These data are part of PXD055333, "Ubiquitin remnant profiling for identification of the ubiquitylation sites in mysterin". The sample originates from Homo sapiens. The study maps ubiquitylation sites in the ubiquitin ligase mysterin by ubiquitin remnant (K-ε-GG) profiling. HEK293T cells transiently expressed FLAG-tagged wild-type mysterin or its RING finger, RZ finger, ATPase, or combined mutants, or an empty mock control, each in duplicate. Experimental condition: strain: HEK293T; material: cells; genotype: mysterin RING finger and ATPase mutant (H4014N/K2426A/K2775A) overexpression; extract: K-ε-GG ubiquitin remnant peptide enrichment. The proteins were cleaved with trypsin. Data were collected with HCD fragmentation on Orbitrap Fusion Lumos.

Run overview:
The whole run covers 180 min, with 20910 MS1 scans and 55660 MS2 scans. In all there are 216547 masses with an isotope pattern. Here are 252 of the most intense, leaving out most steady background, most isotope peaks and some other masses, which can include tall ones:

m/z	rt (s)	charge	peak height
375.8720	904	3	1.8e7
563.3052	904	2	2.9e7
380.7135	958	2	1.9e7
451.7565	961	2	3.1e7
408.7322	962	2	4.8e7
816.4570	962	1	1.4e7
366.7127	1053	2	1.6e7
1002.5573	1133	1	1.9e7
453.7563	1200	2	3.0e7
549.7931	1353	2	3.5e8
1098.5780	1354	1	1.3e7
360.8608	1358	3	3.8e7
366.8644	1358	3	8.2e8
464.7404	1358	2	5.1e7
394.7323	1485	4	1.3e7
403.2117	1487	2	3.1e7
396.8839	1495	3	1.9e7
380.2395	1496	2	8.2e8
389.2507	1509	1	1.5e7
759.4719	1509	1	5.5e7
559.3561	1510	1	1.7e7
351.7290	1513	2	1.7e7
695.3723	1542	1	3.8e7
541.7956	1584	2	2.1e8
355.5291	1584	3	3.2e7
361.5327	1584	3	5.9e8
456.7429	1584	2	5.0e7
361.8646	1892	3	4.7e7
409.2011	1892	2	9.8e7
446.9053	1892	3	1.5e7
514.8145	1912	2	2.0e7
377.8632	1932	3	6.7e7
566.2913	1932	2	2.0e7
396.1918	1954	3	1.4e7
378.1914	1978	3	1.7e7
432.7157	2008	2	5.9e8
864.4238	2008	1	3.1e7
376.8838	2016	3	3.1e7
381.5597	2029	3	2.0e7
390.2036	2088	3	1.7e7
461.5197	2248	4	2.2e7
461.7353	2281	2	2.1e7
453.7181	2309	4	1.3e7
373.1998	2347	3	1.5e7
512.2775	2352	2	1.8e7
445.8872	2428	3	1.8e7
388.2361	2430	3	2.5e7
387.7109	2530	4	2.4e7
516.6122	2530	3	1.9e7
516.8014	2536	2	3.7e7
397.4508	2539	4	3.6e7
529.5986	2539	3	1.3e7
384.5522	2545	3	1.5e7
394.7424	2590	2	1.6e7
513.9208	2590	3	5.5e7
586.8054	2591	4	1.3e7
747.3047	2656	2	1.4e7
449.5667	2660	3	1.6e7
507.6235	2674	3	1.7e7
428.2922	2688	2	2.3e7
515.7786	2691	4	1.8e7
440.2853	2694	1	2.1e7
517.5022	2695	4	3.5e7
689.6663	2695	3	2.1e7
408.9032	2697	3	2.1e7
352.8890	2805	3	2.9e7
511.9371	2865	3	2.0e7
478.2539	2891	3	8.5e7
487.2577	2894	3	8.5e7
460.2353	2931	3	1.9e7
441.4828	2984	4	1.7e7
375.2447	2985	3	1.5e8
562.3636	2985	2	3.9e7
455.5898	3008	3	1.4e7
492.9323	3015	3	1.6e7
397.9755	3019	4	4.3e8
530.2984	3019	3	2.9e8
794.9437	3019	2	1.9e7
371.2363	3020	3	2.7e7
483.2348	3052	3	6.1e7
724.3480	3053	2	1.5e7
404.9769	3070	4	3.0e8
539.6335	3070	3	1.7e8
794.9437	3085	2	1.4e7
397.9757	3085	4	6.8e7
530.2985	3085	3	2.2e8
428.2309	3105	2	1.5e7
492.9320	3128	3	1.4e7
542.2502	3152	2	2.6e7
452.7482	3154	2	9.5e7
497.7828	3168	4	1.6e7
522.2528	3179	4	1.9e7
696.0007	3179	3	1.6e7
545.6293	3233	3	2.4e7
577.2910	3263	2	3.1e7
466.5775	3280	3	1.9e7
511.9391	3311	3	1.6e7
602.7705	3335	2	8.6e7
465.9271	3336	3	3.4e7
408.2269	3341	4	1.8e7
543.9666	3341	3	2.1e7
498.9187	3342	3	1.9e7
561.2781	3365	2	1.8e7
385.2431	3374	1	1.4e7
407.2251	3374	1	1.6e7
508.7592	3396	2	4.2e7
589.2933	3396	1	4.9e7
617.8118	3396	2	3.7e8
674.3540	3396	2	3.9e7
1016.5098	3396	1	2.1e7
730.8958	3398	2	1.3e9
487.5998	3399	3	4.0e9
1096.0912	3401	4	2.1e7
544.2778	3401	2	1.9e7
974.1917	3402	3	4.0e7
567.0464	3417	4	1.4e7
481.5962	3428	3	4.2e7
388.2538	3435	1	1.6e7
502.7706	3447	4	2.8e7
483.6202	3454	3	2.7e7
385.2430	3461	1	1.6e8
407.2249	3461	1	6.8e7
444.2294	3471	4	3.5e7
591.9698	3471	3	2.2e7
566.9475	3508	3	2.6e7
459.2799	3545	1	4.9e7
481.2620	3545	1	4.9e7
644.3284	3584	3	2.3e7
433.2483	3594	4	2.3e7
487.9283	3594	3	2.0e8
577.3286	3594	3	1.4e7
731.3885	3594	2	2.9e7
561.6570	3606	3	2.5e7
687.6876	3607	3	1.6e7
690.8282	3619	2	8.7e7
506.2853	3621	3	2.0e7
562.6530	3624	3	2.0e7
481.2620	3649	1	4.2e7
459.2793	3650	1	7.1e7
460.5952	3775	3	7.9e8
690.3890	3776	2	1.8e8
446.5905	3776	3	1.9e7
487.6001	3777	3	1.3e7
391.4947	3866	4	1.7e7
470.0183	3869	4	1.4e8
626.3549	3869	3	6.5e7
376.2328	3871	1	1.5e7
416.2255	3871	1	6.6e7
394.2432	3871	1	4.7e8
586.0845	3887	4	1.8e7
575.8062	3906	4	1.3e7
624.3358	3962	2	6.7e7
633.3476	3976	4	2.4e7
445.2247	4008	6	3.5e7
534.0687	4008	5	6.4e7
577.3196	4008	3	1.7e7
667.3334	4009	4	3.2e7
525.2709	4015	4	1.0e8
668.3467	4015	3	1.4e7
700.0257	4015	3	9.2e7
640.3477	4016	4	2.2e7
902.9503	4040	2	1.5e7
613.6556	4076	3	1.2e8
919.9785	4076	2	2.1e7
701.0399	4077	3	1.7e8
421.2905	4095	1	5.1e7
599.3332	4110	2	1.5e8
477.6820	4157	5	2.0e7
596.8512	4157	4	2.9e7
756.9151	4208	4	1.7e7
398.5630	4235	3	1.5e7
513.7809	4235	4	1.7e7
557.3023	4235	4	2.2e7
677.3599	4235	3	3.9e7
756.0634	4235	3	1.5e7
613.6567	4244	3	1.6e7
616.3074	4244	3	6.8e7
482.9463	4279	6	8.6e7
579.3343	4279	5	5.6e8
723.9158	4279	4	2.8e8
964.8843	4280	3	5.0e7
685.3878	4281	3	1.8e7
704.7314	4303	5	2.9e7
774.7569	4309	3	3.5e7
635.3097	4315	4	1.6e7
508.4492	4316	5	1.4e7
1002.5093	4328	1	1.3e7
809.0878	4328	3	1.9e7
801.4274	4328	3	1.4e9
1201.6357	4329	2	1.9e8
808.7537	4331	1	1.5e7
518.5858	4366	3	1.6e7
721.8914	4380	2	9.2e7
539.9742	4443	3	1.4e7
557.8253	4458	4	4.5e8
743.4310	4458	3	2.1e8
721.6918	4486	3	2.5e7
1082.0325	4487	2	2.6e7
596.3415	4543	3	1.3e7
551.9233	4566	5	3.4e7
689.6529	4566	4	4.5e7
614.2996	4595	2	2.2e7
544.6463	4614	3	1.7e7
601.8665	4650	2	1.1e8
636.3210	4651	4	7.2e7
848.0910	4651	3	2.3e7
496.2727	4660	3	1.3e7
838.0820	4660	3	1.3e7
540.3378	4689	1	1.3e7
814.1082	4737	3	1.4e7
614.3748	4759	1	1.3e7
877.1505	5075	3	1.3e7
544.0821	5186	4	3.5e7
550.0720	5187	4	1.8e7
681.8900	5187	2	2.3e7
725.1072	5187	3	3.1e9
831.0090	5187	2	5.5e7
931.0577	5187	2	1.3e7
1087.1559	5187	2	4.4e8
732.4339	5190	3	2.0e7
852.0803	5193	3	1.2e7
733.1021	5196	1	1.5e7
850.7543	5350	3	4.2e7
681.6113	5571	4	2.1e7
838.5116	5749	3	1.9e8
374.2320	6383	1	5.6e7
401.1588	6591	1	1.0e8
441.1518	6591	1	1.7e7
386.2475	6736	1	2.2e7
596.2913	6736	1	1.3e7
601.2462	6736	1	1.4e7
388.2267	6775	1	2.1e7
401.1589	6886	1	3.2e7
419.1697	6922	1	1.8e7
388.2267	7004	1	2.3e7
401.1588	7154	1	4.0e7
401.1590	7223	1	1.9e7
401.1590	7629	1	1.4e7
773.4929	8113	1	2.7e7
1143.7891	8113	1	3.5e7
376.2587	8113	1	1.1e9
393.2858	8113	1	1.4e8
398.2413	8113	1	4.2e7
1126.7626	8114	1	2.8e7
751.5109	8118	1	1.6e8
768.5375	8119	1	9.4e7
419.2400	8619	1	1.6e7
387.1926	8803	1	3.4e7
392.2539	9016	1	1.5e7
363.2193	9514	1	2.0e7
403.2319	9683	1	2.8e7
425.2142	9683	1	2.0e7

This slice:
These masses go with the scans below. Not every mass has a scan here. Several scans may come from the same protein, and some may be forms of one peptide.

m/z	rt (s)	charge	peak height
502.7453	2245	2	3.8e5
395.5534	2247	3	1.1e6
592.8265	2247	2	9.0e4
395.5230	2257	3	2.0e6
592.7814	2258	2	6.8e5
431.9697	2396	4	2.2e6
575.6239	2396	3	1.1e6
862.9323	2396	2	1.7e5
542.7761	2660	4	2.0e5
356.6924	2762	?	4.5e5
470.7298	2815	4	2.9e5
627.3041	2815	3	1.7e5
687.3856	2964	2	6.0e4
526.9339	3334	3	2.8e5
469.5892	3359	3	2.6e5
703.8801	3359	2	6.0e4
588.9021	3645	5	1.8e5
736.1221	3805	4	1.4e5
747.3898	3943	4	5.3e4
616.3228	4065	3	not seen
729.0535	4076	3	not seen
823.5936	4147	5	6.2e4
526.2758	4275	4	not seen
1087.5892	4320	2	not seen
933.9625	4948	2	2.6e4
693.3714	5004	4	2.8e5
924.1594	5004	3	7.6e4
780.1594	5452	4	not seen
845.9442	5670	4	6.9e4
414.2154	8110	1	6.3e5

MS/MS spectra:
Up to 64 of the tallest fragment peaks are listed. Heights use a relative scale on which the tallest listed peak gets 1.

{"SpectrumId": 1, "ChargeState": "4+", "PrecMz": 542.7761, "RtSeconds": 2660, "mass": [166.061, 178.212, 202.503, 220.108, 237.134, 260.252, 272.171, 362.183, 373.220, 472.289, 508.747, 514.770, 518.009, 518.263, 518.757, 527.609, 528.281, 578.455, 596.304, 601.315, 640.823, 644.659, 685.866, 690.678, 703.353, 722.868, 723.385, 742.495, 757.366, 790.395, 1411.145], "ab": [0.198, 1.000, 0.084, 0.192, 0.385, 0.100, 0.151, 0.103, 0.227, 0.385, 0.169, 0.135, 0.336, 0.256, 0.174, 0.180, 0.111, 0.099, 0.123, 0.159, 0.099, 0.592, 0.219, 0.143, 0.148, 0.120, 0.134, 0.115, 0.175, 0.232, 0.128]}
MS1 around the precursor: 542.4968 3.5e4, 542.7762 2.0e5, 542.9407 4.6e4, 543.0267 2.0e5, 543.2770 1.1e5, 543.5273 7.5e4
Marked peaks:
- 272.171: y2 +PR
- 373.220: y3 +T
- 472.289: y4 +V
- 703.353: y6 +C(+57.02)A
- 790.395: y7 +S
- 508.747: y9²⁺ +PE
- 527.609: y13³⁺
- 644.659: y16³⁺ +FGF
- 518.009: y17⁴⁺ +H
- 237.134: b2 +VH
- 518.263: y17⁴⁺ M+1
Candidates, best first:
#1 VHFGFHK(+114.04)GKPESC(+57.02)AVTPR, possible
#2 VHFGFHKGK(+114.04)PESC(+57.02)AVTPR, unlikely
The fragments leave the site open.
Protein: Activating signal cointegrator 1 complex subunit 3 (ASCC3, Q8N3C0)

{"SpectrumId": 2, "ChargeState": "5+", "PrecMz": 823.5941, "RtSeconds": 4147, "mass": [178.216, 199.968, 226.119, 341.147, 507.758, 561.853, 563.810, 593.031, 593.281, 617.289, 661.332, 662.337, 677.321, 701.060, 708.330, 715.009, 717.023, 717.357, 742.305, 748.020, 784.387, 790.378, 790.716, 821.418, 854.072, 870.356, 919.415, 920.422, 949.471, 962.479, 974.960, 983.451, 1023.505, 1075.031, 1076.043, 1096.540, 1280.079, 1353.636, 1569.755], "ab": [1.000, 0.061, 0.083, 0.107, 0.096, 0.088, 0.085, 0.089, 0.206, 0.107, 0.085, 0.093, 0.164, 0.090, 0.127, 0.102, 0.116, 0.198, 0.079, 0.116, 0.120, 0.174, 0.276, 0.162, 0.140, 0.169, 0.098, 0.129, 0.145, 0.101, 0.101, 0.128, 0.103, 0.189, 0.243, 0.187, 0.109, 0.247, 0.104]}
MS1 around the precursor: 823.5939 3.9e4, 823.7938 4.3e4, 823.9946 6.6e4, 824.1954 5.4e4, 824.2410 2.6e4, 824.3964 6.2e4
Marked peaks:
- 661.332: y6
- 1353.636: y11
- 677.321: y11²⁺
- 784.387: y13²⁺ +TI
- 962.479: y16²⁺ +DQI
- 1075.031: y18²⁺ +PQ
- 717.023: y18³⁺
- 708.330: b6
- 821.418: b7 +I
- 949.471: b8 +Q
- 1096.540: b9 +F
- 919.415: b16²⁺
- 983.451: b17²⁺ +Q
- 507.758: y8-H2O²⁺
- 341.147: internal-PQD
- 717.357: y18³⁺ M+1
Candidates, best first:
#1 LEHDVNIQFPDKDDGNQPQDQITITGYEK(+114.04)NTEAAR, probable
Protein: Vigilin (HDLBP, Q00341)

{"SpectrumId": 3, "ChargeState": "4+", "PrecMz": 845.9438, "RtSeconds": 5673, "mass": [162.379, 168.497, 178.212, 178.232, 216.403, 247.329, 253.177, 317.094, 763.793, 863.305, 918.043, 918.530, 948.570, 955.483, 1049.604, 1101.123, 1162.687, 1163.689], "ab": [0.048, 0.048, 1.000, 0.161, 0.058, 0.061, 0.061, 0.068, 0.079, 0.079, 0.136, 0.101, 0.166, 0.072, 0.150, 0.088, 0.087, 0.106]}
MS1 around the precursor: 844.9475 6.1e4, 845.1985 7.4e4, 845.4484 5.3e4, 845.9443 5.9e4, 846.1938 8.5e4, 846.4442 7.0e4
Marked peaks:
- 948.570: y8
- 1049.604: y9 +T
- 1162.687: y10 +L
- 918.043: y15²⁺
- 863.305: b8
- 1163.689: y10 M+1
Candidates, best first:
#1 SC(+57.02)C(+57.02)APSEAVK(+114.04)SAAIPYWLLLTPQHLNVIK, possible
Protein: Nischarin (NISCH, Q9Y2I1), if the peptide is right

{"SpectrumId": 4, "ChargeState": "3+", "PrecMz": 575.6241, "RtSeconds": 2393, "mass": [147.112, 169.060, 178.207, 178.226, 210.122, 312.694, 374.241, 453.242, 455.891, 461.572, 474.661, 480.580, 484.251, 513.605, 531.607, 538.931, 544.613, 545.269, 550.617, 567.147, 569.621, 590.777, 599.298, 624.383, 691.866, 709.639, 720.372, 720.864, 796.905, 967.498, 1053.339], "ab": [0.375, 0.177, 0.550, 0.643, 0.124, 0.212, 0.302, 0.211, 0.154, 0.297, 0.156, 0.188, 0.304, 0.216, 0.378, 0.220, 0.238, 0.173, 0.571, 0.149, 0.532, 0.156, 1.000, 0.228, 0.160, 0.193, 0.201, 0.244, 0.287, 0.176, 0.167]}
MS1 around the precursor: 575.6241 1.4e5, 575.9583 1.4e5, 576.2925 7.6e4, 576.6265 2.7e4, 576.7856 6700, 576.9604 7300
Marked peaks:
- 147.112: y1 +K
- 374.241: y3 +NL
- 624.383: y5 +HI
- 312.694: y5²⁺
- 967.498: y8 +NND
- 484.251: y8²⁺
- 599.298: y10²⁺ +TE
- 720.372: y11²⁺ +K(+114.04)
- 480.580: y11³⁺
- 513.605: y12³⁺ +V
- 590.777: y10-NH3²⁺
- 169.060: b2-H2O
- 569.621: parent-H2O³⁺
Candidates, best first:
#1 EGVK(+114.04)TENNDHINLK, probable
Protein: Small ubiquitin-related modifier 2 (SUMO2, P61956)

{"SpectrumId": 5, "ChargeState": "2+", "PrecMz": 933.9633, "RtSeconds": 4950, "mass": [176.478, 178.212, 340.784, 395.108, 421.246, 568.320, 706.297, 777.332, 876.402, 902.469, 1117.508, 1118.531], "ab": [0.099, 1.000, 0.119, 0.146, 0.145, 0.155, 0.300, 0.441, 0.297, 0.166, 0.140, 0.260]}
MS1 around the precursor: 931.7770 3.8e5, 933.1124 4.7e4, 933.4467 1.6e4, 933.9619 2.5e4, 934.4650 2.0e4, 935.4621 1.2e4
Marked peaks:
- 706.297: y6
- 777.332: y7 +A
- 876.402: y8 +V
- 1118.531: y9 +K(+114.04)
- 421.246: b4-H2O
- 568.320: b5-H2O
Candidates, best first:
#1 (-17.03)-QLLTFYK(+114.04)VAGGC(+57.02)QER, probable
Protein: Nischarin (NISCH, Q9Y2I1)

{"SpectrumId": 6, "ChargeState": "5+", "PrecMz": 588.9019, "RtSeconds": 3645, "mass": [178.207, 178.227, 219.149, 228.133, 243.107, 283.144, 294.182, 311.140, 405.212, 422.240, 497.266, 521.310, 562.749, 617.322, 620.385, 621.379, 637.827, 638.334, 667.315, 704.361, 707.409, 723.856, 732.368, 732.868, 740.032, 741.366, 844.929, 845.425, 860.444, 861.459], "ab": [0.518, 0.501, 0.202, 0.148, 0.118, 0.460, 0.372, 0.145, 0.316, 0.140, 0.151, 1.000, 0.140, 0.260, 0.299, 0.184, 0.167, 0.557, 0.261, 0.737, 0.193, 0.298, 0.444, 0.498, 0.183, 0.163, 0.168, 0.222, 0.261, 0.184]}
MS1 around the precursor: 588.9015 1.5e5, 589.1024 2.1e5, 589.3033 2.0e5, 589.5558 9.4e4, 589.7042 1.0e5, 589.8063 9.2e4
Marked peaks:
- 294.182: y2 +FK
- 422.240: y3 +Q
- 521.310: y4 +V
- 707.409: y6 +SV
- 562.749: b10²⁺
- 405.212: y3-NH3
- 667.315: b12-H2O²⁺
- 723.856: b13-H2O²⁺
- 844.929: b14-H2O²⁺
- 228.133: internal-IN
- 845.425: b14-H2O²⁺ M+1
Candidates, best first:
#1 EGVKTENNDHINLK(+114.04)VAGQDGSVVQFK, likely
#2 EGVK(+114.04)TENNDHINLKVAGQDGSVVQFK, unlikely
The fragments leave the site open.
Protein: Small ubiquitin-related modifier 2 (SUMO2, P61956)

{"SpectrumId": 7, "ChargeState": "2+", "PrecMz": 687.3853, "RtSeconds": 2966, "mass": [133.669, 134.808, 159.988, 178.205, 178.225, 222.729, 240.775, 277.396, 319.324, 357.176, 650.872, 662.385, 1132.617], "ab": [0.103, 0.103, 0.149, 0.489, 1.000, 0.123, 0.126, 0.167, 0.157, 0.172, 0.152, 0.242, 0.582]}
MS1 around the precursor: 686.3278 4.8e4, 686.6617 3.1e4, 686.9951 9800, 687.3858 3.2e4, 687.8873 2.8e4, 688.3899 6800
Marked peaks:
- 662.385: y5
- 1132.617: y9
- 357.176: b3 +LQD
Candidates, best first:
#1 LQDLELK(+114.04)TATK, likely
#2 LQDLELKTATK(+114.04), unlikely
The fragments leave the site open.
Protein: Vigilin (HDLBP, Q00341)

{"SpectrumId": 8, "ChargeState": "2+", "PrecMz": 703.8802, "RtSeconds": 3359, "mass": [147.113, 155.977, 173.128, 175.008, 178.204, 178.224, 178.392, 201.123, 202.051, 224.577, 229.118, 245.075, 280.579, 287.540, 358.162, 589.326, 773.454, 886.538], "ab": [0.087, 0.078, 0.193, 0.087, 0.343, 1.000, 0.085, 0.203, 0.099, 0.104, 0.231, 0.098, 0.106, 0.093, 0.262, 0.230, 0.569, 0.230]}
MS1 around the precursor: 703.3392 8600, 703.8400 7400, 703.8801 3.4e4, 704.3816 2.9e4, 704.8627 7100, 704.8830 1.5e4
Marked peaks:
- 147.113: y1 +K
- 589.326: y4 +AK(+114.04)E
- 773.454: y6 +AI
- 886.538: y7 +I
- 229.118: b2 +LD
- 358.162: b3 +E
- 201.123: a2
Candidates, best first:
#1 LDEYIAIAK(+114.04)EK, confident
Protein: REST corepressor 1 (RCOR1, Q9UKL0) (or a close relative)

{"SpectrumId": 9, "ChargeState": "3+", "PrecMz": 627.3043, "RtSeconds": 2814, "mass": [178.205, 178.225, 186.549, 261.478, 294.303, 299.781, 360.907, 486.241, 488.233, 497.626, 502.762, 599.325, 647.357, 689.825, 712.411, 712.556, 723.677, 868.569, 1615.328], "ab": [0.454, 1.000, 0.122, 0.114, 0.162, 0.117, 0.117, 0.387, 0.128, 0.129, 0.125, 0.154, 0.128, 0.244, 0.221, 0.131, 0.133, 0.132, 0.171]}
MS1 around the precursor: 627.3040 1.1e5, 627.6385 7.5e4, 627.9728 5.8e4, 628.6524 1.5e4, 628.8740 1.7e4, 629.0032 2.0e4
Marked peaks:
- 486.241: y4
- 599.325: y5 +I
- 712.411: y6 +L
- 502.762: y8²⁺ +YE
- 689.825: y11²⁺ +MEN
Candidates, best first:
#1 TTGK(+114.04)MENYELIHSSR, probable
Protein: Nischarin (NISCH, Q9Y2I1)

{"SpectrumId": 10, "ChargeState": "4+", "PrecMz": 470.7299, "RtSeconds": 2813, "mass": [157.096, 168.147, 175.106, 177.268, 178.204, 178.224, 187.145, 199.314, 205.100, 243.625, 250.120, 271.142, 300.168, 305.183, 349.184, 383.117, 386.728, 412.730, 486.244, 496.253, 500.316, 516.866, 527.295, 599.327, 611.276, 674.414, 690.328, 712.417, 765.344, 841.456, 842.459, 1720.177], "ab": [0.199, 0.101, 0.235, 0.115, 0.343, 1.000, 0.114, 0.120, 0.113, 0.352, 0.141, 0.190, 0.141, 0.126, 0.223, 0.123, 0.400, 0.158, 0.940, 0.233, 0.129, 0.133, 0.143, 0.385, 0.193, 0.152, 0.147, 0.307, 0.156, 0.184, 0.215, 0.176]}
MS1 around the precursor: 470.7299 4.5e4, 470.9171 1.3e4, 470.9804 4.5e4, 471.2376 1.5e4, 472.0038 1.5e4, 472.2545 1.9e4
The same neutral mass as scan 9, at another charge and at about the same time. The peaks in common include scan 9's y4, y5 and y6.
Marked peaks:
- 349.184: y3 +SSR
- 486.244: y4 +H
- 243.625: y4²⁺
- 599.327: y5 +I
- 300.168: y5²⁺
- 712.417: y6 +L
- 841.456: y7 +E
- 175.106: a2
Candidates, best first:
#1 TTGK(+114.04)MENYELIHSSR, probable
Protein: Nischarin (NISCH, Q9Y2I1)

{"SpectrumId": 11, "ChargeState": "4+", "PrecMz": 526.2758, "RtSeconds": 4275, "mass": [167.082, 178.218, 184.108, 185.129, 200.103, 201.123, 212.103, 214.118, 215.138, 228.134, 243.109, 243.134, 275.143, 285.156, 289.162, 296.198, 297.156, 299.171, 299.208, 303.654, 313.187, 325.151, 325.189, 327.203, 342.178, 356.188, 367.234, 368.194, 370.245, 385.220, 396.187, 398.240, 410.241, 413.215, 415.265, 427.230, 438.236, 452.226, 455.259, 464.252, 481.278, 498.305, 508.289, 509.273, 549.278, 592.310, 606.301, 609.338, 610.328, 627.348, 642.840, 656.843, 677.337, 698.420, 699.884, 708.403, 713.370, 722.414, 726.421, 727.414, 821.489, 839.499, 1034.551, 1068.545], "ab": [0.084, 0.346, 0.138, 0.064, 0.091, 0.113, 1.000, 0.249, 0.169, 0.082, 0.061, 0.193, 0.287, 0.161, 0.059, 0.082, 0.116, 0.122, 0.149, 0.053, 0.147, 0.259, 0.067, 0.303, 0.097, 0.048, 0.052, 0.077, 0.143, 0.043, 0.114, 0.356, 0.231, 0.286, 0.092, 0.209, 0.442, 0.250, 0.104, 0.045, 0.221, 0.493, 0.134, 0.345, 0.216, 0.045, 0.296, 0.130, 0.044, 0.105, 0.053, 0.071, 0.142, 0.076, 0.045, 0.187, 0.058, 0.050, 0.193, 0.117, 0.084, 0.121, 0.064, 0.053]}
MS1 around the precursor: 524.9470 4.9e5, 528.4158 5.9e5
Marked peaks:
- 289.162: y2 +NR
- 452.226: y3 +Y
- 549.278: y4 +P
- 275.143: y4²⁺
- 606.301: y5 +G
- 303.654: y5²⁺
- 677.337: y6 +A
- 1034.551: y9 +PFI
- 243.134: b2 +LE
- 1068.545: b8
- 656.843: b10²⁺ +PF
- 215.138: a2
Candidates, best first:
#1 LEVEK(+114.04)AFHPFIAGPYNR, confident
Protein: Vigilin (HDLBP, Q00341)

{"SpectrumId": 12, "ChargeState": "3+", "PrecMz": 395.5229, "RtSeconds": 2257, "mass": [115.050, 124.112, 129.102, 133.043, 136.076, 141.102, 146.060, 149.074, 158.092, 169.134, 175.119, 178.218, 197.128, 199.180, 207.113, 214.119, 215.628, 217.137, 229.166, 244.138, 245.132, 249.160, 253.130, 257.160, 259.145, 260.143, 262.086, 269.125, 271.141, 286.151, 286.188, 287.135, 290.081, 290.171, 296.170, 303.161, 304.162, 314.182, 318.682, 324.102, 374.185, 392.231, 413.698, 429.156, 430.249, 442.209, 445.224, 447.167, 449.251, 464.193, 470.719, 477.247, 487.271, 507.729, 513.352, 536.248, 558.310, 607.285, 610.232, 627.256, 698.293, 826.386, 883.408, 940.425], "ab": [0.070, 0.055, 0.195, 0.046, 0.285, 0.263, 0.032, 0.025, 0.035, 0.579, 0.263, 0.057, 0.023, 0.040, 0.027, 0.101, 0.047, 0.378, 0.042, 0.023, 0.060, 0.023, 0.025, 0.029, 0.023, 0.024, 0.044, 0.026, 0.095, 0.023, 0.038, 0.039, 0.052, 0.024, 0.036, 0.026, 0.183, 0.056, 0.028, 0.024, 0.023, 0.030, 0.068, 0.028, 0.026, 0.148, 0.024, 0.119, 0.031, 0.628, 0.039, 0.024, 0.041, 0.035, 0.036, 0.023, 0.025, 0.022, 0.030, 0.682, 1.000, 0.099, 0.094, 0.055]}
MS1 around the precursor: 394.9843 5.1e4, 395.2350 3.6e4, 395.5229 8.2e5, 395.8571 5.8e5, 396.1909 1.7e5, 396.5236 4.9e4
Marked peaks:
- 175.119: y1 +R
- 304.162: y2 +E
- 464.193: y3 +C(+57.02)
- 627.256: y4 +Y
- 698.293: y5 +A
- 940.425: y6 +K(+114.04)
- 470.719: y6²⁺
- 245.132: b2 +LM
- 487.271: b3 +K(+114.04)
- 244.138: b3²⁺
- 558.310: b4 +A
- 158.092: y1-NH3
- 286.151: y2-H2O
- 287.135: y2-NH3
- 447.167: y3-NH3
- 610.232: y4-NH3
- 271.141: b4-NH3²⁺
- 217.137: a2
- 262.086: internal-C(+57.02)E-CO
- 286.188: internal-K(+114.04)A-CO
- 290.081: internal-C(+57.02)E
- 314.182: internal-K(+114.04)A
- 324.102: internal-YC(+57.02)
- 374.185: internal-MK(+114.04)
- 445.224: internal-MK(+114.04)A
- 477.247: internal-K(+114.04)AY
- 133.043: imm C(cam)
- 136.076: imm Y
Candidates, best first:
#1 LMK(+114.04)AYC(+57.02)ER, confident
Protein: Small ubiquitin-related modifier 2 (SUMO2, P61956) (or a close relative)

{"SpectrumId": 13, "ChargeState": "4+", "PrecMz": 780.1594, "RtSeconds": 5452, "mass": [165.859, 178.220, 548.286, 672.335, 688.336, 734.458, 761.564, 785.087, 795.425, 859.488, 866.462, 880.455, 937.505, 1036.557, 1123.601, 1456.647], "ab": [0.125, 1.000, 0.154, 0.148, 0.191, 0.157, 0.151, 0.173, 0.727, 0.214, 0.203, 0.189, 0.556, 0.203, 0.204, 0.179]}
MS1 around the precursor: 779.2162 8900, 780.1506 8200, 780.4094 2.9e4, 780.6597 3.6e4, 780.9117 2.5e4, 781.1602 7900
Marked peaks:
- 795.425: y6
- 866.462: y7 +A
- 937.505: y8 +A
- 1036.557: y9 +V
- 1123.601: y10 +S
Candidates, best first:
#1 LGQALTEVYAK(+114.04)ANSFTVSSVAAPSWLHR, possible
Protein: Vigilin (HDLBP, Q00341), if the peptide is right

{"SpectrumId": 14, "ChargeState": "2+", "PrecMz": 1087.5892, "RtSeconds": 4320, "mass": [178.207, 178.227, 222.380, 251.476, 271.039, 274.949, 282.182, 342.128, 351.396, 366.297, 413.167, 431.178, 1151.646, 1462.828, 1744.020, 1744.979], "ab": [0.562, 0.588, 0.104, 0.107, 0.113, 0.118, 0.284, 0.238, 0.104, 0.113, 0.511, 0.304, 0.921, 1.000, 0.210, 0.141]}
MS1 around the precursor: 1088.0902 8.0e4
Marked peaks:
- 1151.646: y10
- 1462.828: y13 +PTI
- 1744.020: y16 +PLA
- 431.178: b4
- 342.128: b3-H2O
- 413.167: b4-H2O
- 282.182: internal-APL
Candidates, best first:
#1 (+42.01)-SETAPLAPTIPAPAEKTPVK(+114.04), possible
#2 (+42.01)-SETAPLAPTIPAPAEK(+114.04)TPVK, unlikely
The fragments leave the site open.
Protein: Histone H1.3 (H1-3, P16402), if the peptide is right

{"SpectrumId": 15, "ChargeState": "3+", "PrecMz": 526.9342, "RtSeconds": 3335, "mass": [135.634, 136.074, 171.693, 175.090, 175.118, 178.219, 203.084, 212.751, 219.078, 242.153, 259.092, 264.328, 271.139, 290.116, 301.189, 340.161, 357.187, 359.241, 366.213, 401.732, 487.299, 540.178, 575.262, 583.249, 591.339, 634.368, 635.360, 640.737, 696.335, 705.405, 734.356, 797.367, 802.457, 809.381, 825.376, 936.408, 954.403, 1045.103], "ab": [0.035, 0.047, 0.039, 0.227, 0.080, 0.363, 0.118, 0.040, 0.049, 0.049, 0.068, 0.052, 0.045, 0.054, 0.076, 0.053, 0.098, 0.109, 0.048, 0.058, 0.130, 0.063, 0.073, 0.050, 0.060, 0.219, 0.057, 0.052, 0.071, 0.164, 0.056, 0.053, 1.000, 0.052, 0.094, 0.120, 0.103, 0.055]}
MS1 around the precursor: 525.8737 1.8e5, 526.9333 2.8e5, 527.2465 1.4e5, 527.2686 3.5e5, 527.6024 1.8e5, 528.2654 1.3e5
Marked peaks:
- 175.118: y1 +R
- 359.241: y3 +AI
- 487.299: y4 +Q
- 634.368: y5 +F
- 705.405: y6 +A
- 802.457: y7 +P
- 401.732: y7²⁺
- 203.084: b2 +MA
- 290.116: b3 +S
- 175.090: a2
- 219.078: internal-SM
- 357.187: internal-NK(+114.04)
- 575.262: internal-SMNK(+114.04)
Candidates, best first:
#1 MASMNK(+114.04)PAFQAIR, confident
Protein: Activating signal cointegrator 1 complex subunit 3 (ASCC3, Q8N3C0)

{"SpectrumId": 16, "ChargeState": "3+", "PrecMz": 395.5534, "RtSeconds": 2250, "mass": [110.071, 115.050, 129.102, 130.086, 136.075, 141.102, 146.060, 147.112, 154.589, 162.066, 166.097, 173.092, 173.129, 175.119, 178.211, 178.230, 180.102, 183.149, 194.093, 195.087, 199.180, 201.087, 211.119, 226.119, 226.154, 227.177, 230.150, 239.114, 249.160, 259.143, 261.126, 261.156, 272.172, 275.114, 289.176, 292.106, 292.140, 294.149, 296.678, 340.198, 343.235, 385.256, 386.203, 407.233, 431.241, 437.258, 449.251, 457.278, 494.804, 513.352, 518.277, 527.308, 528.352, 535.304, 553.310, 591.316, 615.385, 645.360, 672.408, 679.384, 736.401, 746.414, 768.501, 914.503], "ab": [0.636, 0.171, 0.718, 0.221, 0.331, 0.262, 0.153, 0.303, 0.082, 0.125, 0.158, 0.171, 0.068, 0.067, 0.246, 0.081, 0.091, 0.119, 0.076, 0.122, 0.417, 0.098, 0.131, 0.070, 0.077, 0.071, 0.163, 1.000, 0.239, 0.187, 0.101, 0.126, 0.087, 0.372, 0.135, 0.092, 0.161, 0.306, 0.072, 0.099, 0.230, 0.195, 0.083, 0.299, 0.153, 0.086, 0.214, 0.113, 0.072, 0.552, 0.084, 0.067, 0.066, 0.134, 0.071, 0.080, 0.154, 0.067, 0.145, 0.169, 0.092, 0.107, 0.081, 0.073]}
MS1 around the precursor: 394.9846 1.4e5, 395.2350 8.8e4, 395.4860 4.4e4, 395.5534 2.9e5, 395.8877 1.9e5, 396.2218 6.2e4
Marked peaks:
- 147.112: y1 +K
- 294.149: y2 +M(+15.99)
- 407.233: y3 +L
- 736.401: y5 +SK(+114.04)
- 239.114: b2 +HT
- 449.251: b4 +PL
- 129.102: y1-H2O
- 130.086: y1-NH3
- 230.150: y2-CH4SO
- 343.235: y3-CH4SO
- 672.408: y5-CH4SO
- 431.241: b4-H2O
- 518.277: b5-H2O
- 211.119: a2
- 110.071: imm H
Candidates, best first:
#1 HTPLSK(+114.04)LM(+15.99)K, confident
Protein: Small ubiquitin-related modifier 2 (SUMO2, P61956) (or a close relative)

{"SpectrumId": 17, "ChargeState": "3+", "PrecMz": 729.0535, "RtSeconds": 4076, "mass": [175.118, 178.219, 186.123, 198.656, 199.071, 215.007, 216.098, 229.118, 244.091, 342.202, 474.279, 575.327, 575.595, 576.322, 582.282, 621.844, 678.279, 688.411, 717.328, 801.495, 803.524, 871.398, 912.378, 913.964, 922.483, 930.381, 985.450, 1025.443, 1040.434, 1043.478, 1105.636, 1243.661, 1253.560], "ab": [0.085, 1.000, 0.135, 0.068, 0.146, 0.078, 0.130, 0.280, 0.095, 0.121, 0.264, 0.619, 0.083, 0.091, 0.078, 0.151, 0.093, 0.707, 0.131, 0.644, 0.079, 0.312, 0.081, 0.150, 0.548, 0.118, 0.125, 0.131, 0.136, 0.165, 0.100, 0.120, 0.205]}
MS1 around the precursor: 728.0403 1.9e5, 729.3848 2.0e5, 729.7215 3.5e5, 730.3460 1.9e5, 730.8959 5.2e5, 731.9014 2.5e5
Marked peaks:
- 175.118: y1 +R
- 474.279: y3 +GK(+114.04)
- 575.327: y4 +T
- 688.411: y5 +I
- 801.495: y6 +I
- 922.483: y16²⁺
- 229.118: b2 +ID
- 342.202: b3 +L
- 913.964: y16-NH3²⁺
- 1253.560: b12-H2O
- 216.098: internal-EN-CO
- 244.091: internal-EN
Candidates, best first:
#1 IDLPAENSNSETIIITGK(+114.04)R, probable
Protein: Vigilin (HDLBP, Q00341)

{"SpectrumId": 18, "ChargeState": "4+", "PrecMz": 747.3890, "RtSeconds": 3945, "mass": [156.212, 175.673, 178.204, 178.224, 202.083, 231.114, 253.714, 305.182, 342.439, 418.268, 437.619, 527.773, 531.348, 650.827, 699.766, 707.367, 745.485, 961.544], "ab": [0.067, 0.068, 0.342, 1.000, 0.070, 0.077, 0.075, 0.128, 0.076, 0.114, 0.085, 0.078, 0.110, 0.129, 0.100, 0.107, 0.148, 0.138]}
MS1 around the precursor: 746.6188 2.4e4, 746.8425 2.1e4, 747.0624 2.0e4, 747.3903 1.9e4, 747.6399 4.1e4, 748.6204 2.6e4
Marked peaks:
- 305.182: y3 +TGK
- 418.268: y4 +I
- 531.348: y5 +I
- 745.485: y7 +TI
- 961.544: y9 +SE
- 650.827: b10²⁺
- 707.367: b11²⁺ +L
- 527.773: b8-H2O²⁺
Candidates, best first:
#1 IREESNTK(+114.04)IDLPAENSNSETIIITGK, probable
Protein: Vigilin (HDLBP, Q00341)

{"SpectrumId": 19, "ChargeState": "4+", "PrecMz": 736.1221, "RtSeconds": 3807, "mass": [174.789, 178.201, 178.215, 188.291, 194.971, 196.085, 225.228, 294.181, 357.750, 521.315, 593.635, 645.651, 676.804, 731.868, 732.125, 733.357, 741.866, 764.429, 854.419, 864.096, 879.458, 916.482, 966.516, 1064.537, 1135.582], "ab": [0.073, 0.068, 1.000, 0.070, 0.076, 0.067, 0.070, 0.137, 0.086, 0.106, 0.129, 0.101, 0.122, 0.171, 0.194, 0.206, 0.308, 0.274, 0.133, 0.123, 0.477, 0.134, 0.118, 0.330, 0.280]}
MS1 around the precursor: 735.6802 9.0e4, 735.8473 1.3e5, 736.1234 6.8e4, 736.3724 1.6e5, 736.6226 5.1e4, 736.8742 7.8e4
Marked peaks:
- 294.181: y2 +FK
- 521.315: y4 +VQ
- 764.429: y7 +GSV
- 879.458: y8 +D
- 1064.537: y10 +GQ
- 1135.582: y11 +A
- 676.804: b11²⁺
- 854.419: b14²⁺ +NLK
- 645.651: b17³⁺ +VAG
- 731.868: parent-NH3⁴⁺
- 732.125: parent-NH3⁴⁺ M+1
Candidates, best first:
#1 EGVK(+114.04)TEN(+0.98)NDHINLKVAGQDGSVVQFK, unlikely
#2 EGVK(+114.04)TENN(+0.98)DHINLKVAGQDGSVVQFK, unlikely
#3 EGVK(+114.04)TENNDHIN(+0.98)LKVAGQDGSVVQFK, unlikely
Protein: Small ubiquitin-related modifier 2 (SUMO2, P61956)

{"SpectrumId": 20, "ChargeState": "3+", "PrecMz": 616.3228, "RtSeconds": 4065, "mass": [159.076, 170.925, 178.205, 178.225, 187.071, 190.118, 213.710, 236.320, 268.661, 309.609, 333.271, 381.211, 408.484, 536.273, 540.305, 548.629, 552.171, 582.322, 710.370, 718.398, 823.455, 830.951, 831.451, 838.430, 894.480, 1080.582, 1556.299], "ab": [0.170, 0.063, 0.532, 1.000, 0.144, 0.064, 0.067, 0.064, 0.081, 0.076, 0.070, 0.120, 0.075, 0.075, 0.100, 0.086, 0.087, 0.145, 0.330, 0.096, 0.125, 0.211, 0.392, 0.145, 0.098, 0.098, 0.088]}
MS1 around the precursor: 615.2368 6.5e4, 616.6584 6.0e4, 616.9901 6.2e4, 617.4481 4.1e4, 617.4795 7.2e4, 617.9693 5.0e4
Marked peaks:
- 381.211: y3 +YAK
- 710.370: y6 +TEV
- 823.455: y7 +L
- 894.480: y8 +A
- 830.951: y14²⁺
- 187.071: b2 +GE
- 159.076: a2
- 582.322: internal-PEK(+114.04)L
- 831.451: y14²⁺ M+1
Candidates, best first:
#1 GEPEK(+114.04)LGQALTEVYAK, probable
Protein: Vigilin (HDLBP, Q00341)

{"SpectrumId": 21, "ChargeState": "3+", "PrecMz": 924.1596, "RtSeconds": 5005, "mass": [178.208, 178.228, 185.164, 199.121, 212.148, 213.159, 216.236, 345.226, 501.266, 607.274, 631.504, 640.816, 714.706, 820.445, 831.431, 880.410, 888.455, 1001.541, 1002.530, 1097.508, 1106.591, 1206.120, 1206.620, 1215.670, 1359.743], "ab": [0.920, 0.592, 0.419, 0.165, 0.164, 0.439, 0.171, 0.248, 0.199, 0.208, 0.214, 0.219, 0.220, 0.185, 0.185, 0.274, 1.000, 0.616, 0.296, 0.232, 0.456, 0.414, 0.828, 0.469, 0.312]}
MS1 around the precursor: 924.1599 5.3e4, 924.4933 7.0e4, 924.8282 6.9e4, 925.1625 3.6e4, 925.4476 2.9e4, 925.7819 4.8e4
Marked peaks:
- 345.226: y3 +AVR
- 831.431: y6 +K(+114.04)ED
- 888.455: y7 +G
- 1001.541: y8 +I
- 501.266: y8²⁺
- 1215.670: y10 +TI
- 1206.120: y21²⁺
- 213.159: b2 +VI
- 185.164: a2
- 1206.620: y21²⁺ M+1
Candidates, best first:
#1 VIFPAAEDKDQDLITIIGK(+114.04)EDAVR, probable
Protein: Vigilin (HDLBP, Q00341)

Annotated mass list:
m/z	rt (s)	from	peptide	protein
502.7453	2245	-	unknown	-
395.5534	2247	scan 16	HTPLSK(+114.04)LM(+15.99)K	SUMO2 (or a close relative)
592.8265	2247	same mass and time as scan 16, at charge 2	HTPLSK(+114.04)LM(+15.99)K	SUMO2 (or a close relative)
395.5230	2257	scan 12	LMK(+114.04)AYC(+57.02)ER	SUMO2 (or a close relative)
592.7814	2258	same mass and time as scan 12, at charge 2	LMK(+114.04)AYC(+57.02)ER	SUMO2 (or a close relative)
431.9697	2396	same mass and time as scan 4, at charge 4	EGVK(+114.04)TENNDHINLK	SUMO2
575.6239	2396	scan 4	EGVK(+114.04)TENNDHINLK	SUMO2
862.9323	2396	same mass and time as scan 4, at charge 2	EGVK(+114.04)TENNDHINLK	SUMO2
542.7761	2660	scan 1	VHFGFHK(+114.04)GKPESC(+57.02)AVTPR (site uncertain)	ASCC3
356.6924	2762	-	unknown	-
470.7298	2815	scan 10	TTGK(+114.04)MENYELIHSSR	NISCH
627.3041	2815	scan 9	TTGK(+114.04)MENYELIHSSR	NISCH
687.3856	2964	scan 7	LQDLELK(+114.04)TATK (site uncertain)	HDLBP
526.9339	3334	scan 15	MASMNK(+114.04)PAFQAIR	ASCC3
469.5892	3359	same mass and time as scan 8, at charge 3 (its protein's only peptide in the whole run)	LDEYIAIAK(+114.04)EK	RCOR1 (or a close relative) (rests on one peptide)
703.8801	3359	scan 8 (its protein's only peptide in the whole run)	LDEYIAIAK(+114.04)EK	RCOR1 (or a close relative) (rests on one peptide)
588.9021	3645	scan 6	EGVKTENNDHINLK(+114.04)VAGQDGSVVQFK (site uncertain)	SUMO2
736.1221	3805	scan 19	EGVK(+114.04)TEN(+0.98)NDHINLKVAGQDGSVVQFK (uncertain)	SUMO2
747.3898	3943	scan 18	IREESNTK(+114.04)IDLPAENSNSETIIITGK	HDLBP
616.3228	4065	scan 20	GEPEK(+114.04)LGQALTEVYAK	HDLBP
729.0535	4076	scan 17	IDLPAENSNSETIIITGK(+114.04)R	HDLBP
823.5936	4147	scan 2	LEHDVNIQFPDKDDGNQPQDQITITGYEK(+114.04)NTEAAR	HDLBP
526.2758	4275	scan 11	LEVEK(+114.04)AFHPFIAGPYNR	HDLBP
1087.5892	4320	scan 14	(+42.01)-SETAPLAPTIPAPAEKTPVK(+114.04) (only a guess)	H1-3, if the peptide is right
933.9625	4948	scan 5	(-17.03)-QLLTFYK(+114.04)VAGGC(+57.02)QER	NISCH
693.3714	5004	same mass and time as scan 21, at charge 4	VIFPAAEDKDQDLITIIGK(+114.04)EDAVR	HDLBP
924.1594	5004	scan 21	VIFPAAEDKDQDLITIIGK(+114.04)EDAVR	HDLBP
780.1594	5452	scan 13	LGQALTEVYAK(+114.04)ANSFTVSSVAAPSWLHR (uncertain)	HDLBP, if the peptide is right
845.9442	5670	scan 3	SC(+57.02)C(+57.02)APSEAVK(+114.04)SAAIPYWLLLTPQHLNVIK (uncertain)	NISCH, if the peptide is right
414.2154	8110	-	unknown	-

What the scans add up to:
- Scans 1 and 15: 2 peptides of Activating signal cointegrator 1 complex subunit 3 (ASCC3, Q8N3C0). These scans cover residues 1538-1550 and 2089-2106 of its 2202 residues.
- Scans 2, 7, 11, 17, 18, 20 and 21: 7 peptides of Vigilin (HDLBP, Q00341). These scans cover residues 173-183, 227-243, 345-360, 607-633, 761-784 and 1080-1114 of its 1268 residues. Scan 13 may belong here too.
- Scans 4, 6, 12, 16 and 19: 4 peptides of Small ubiquitin-related modifier 2 (SUMO2, P61956). These scans cover residues 8-33 and 37-50 of its 95 residues. 2 of the peptides could also come from a close relative.
- Scans 5, 9 and 10: 2 peptides of Nischarin (NISCH, Q9Y2I1). These scans cover residues 837-851 and 1300-1314 of its 1504 residues. Scan 3 may belong here too.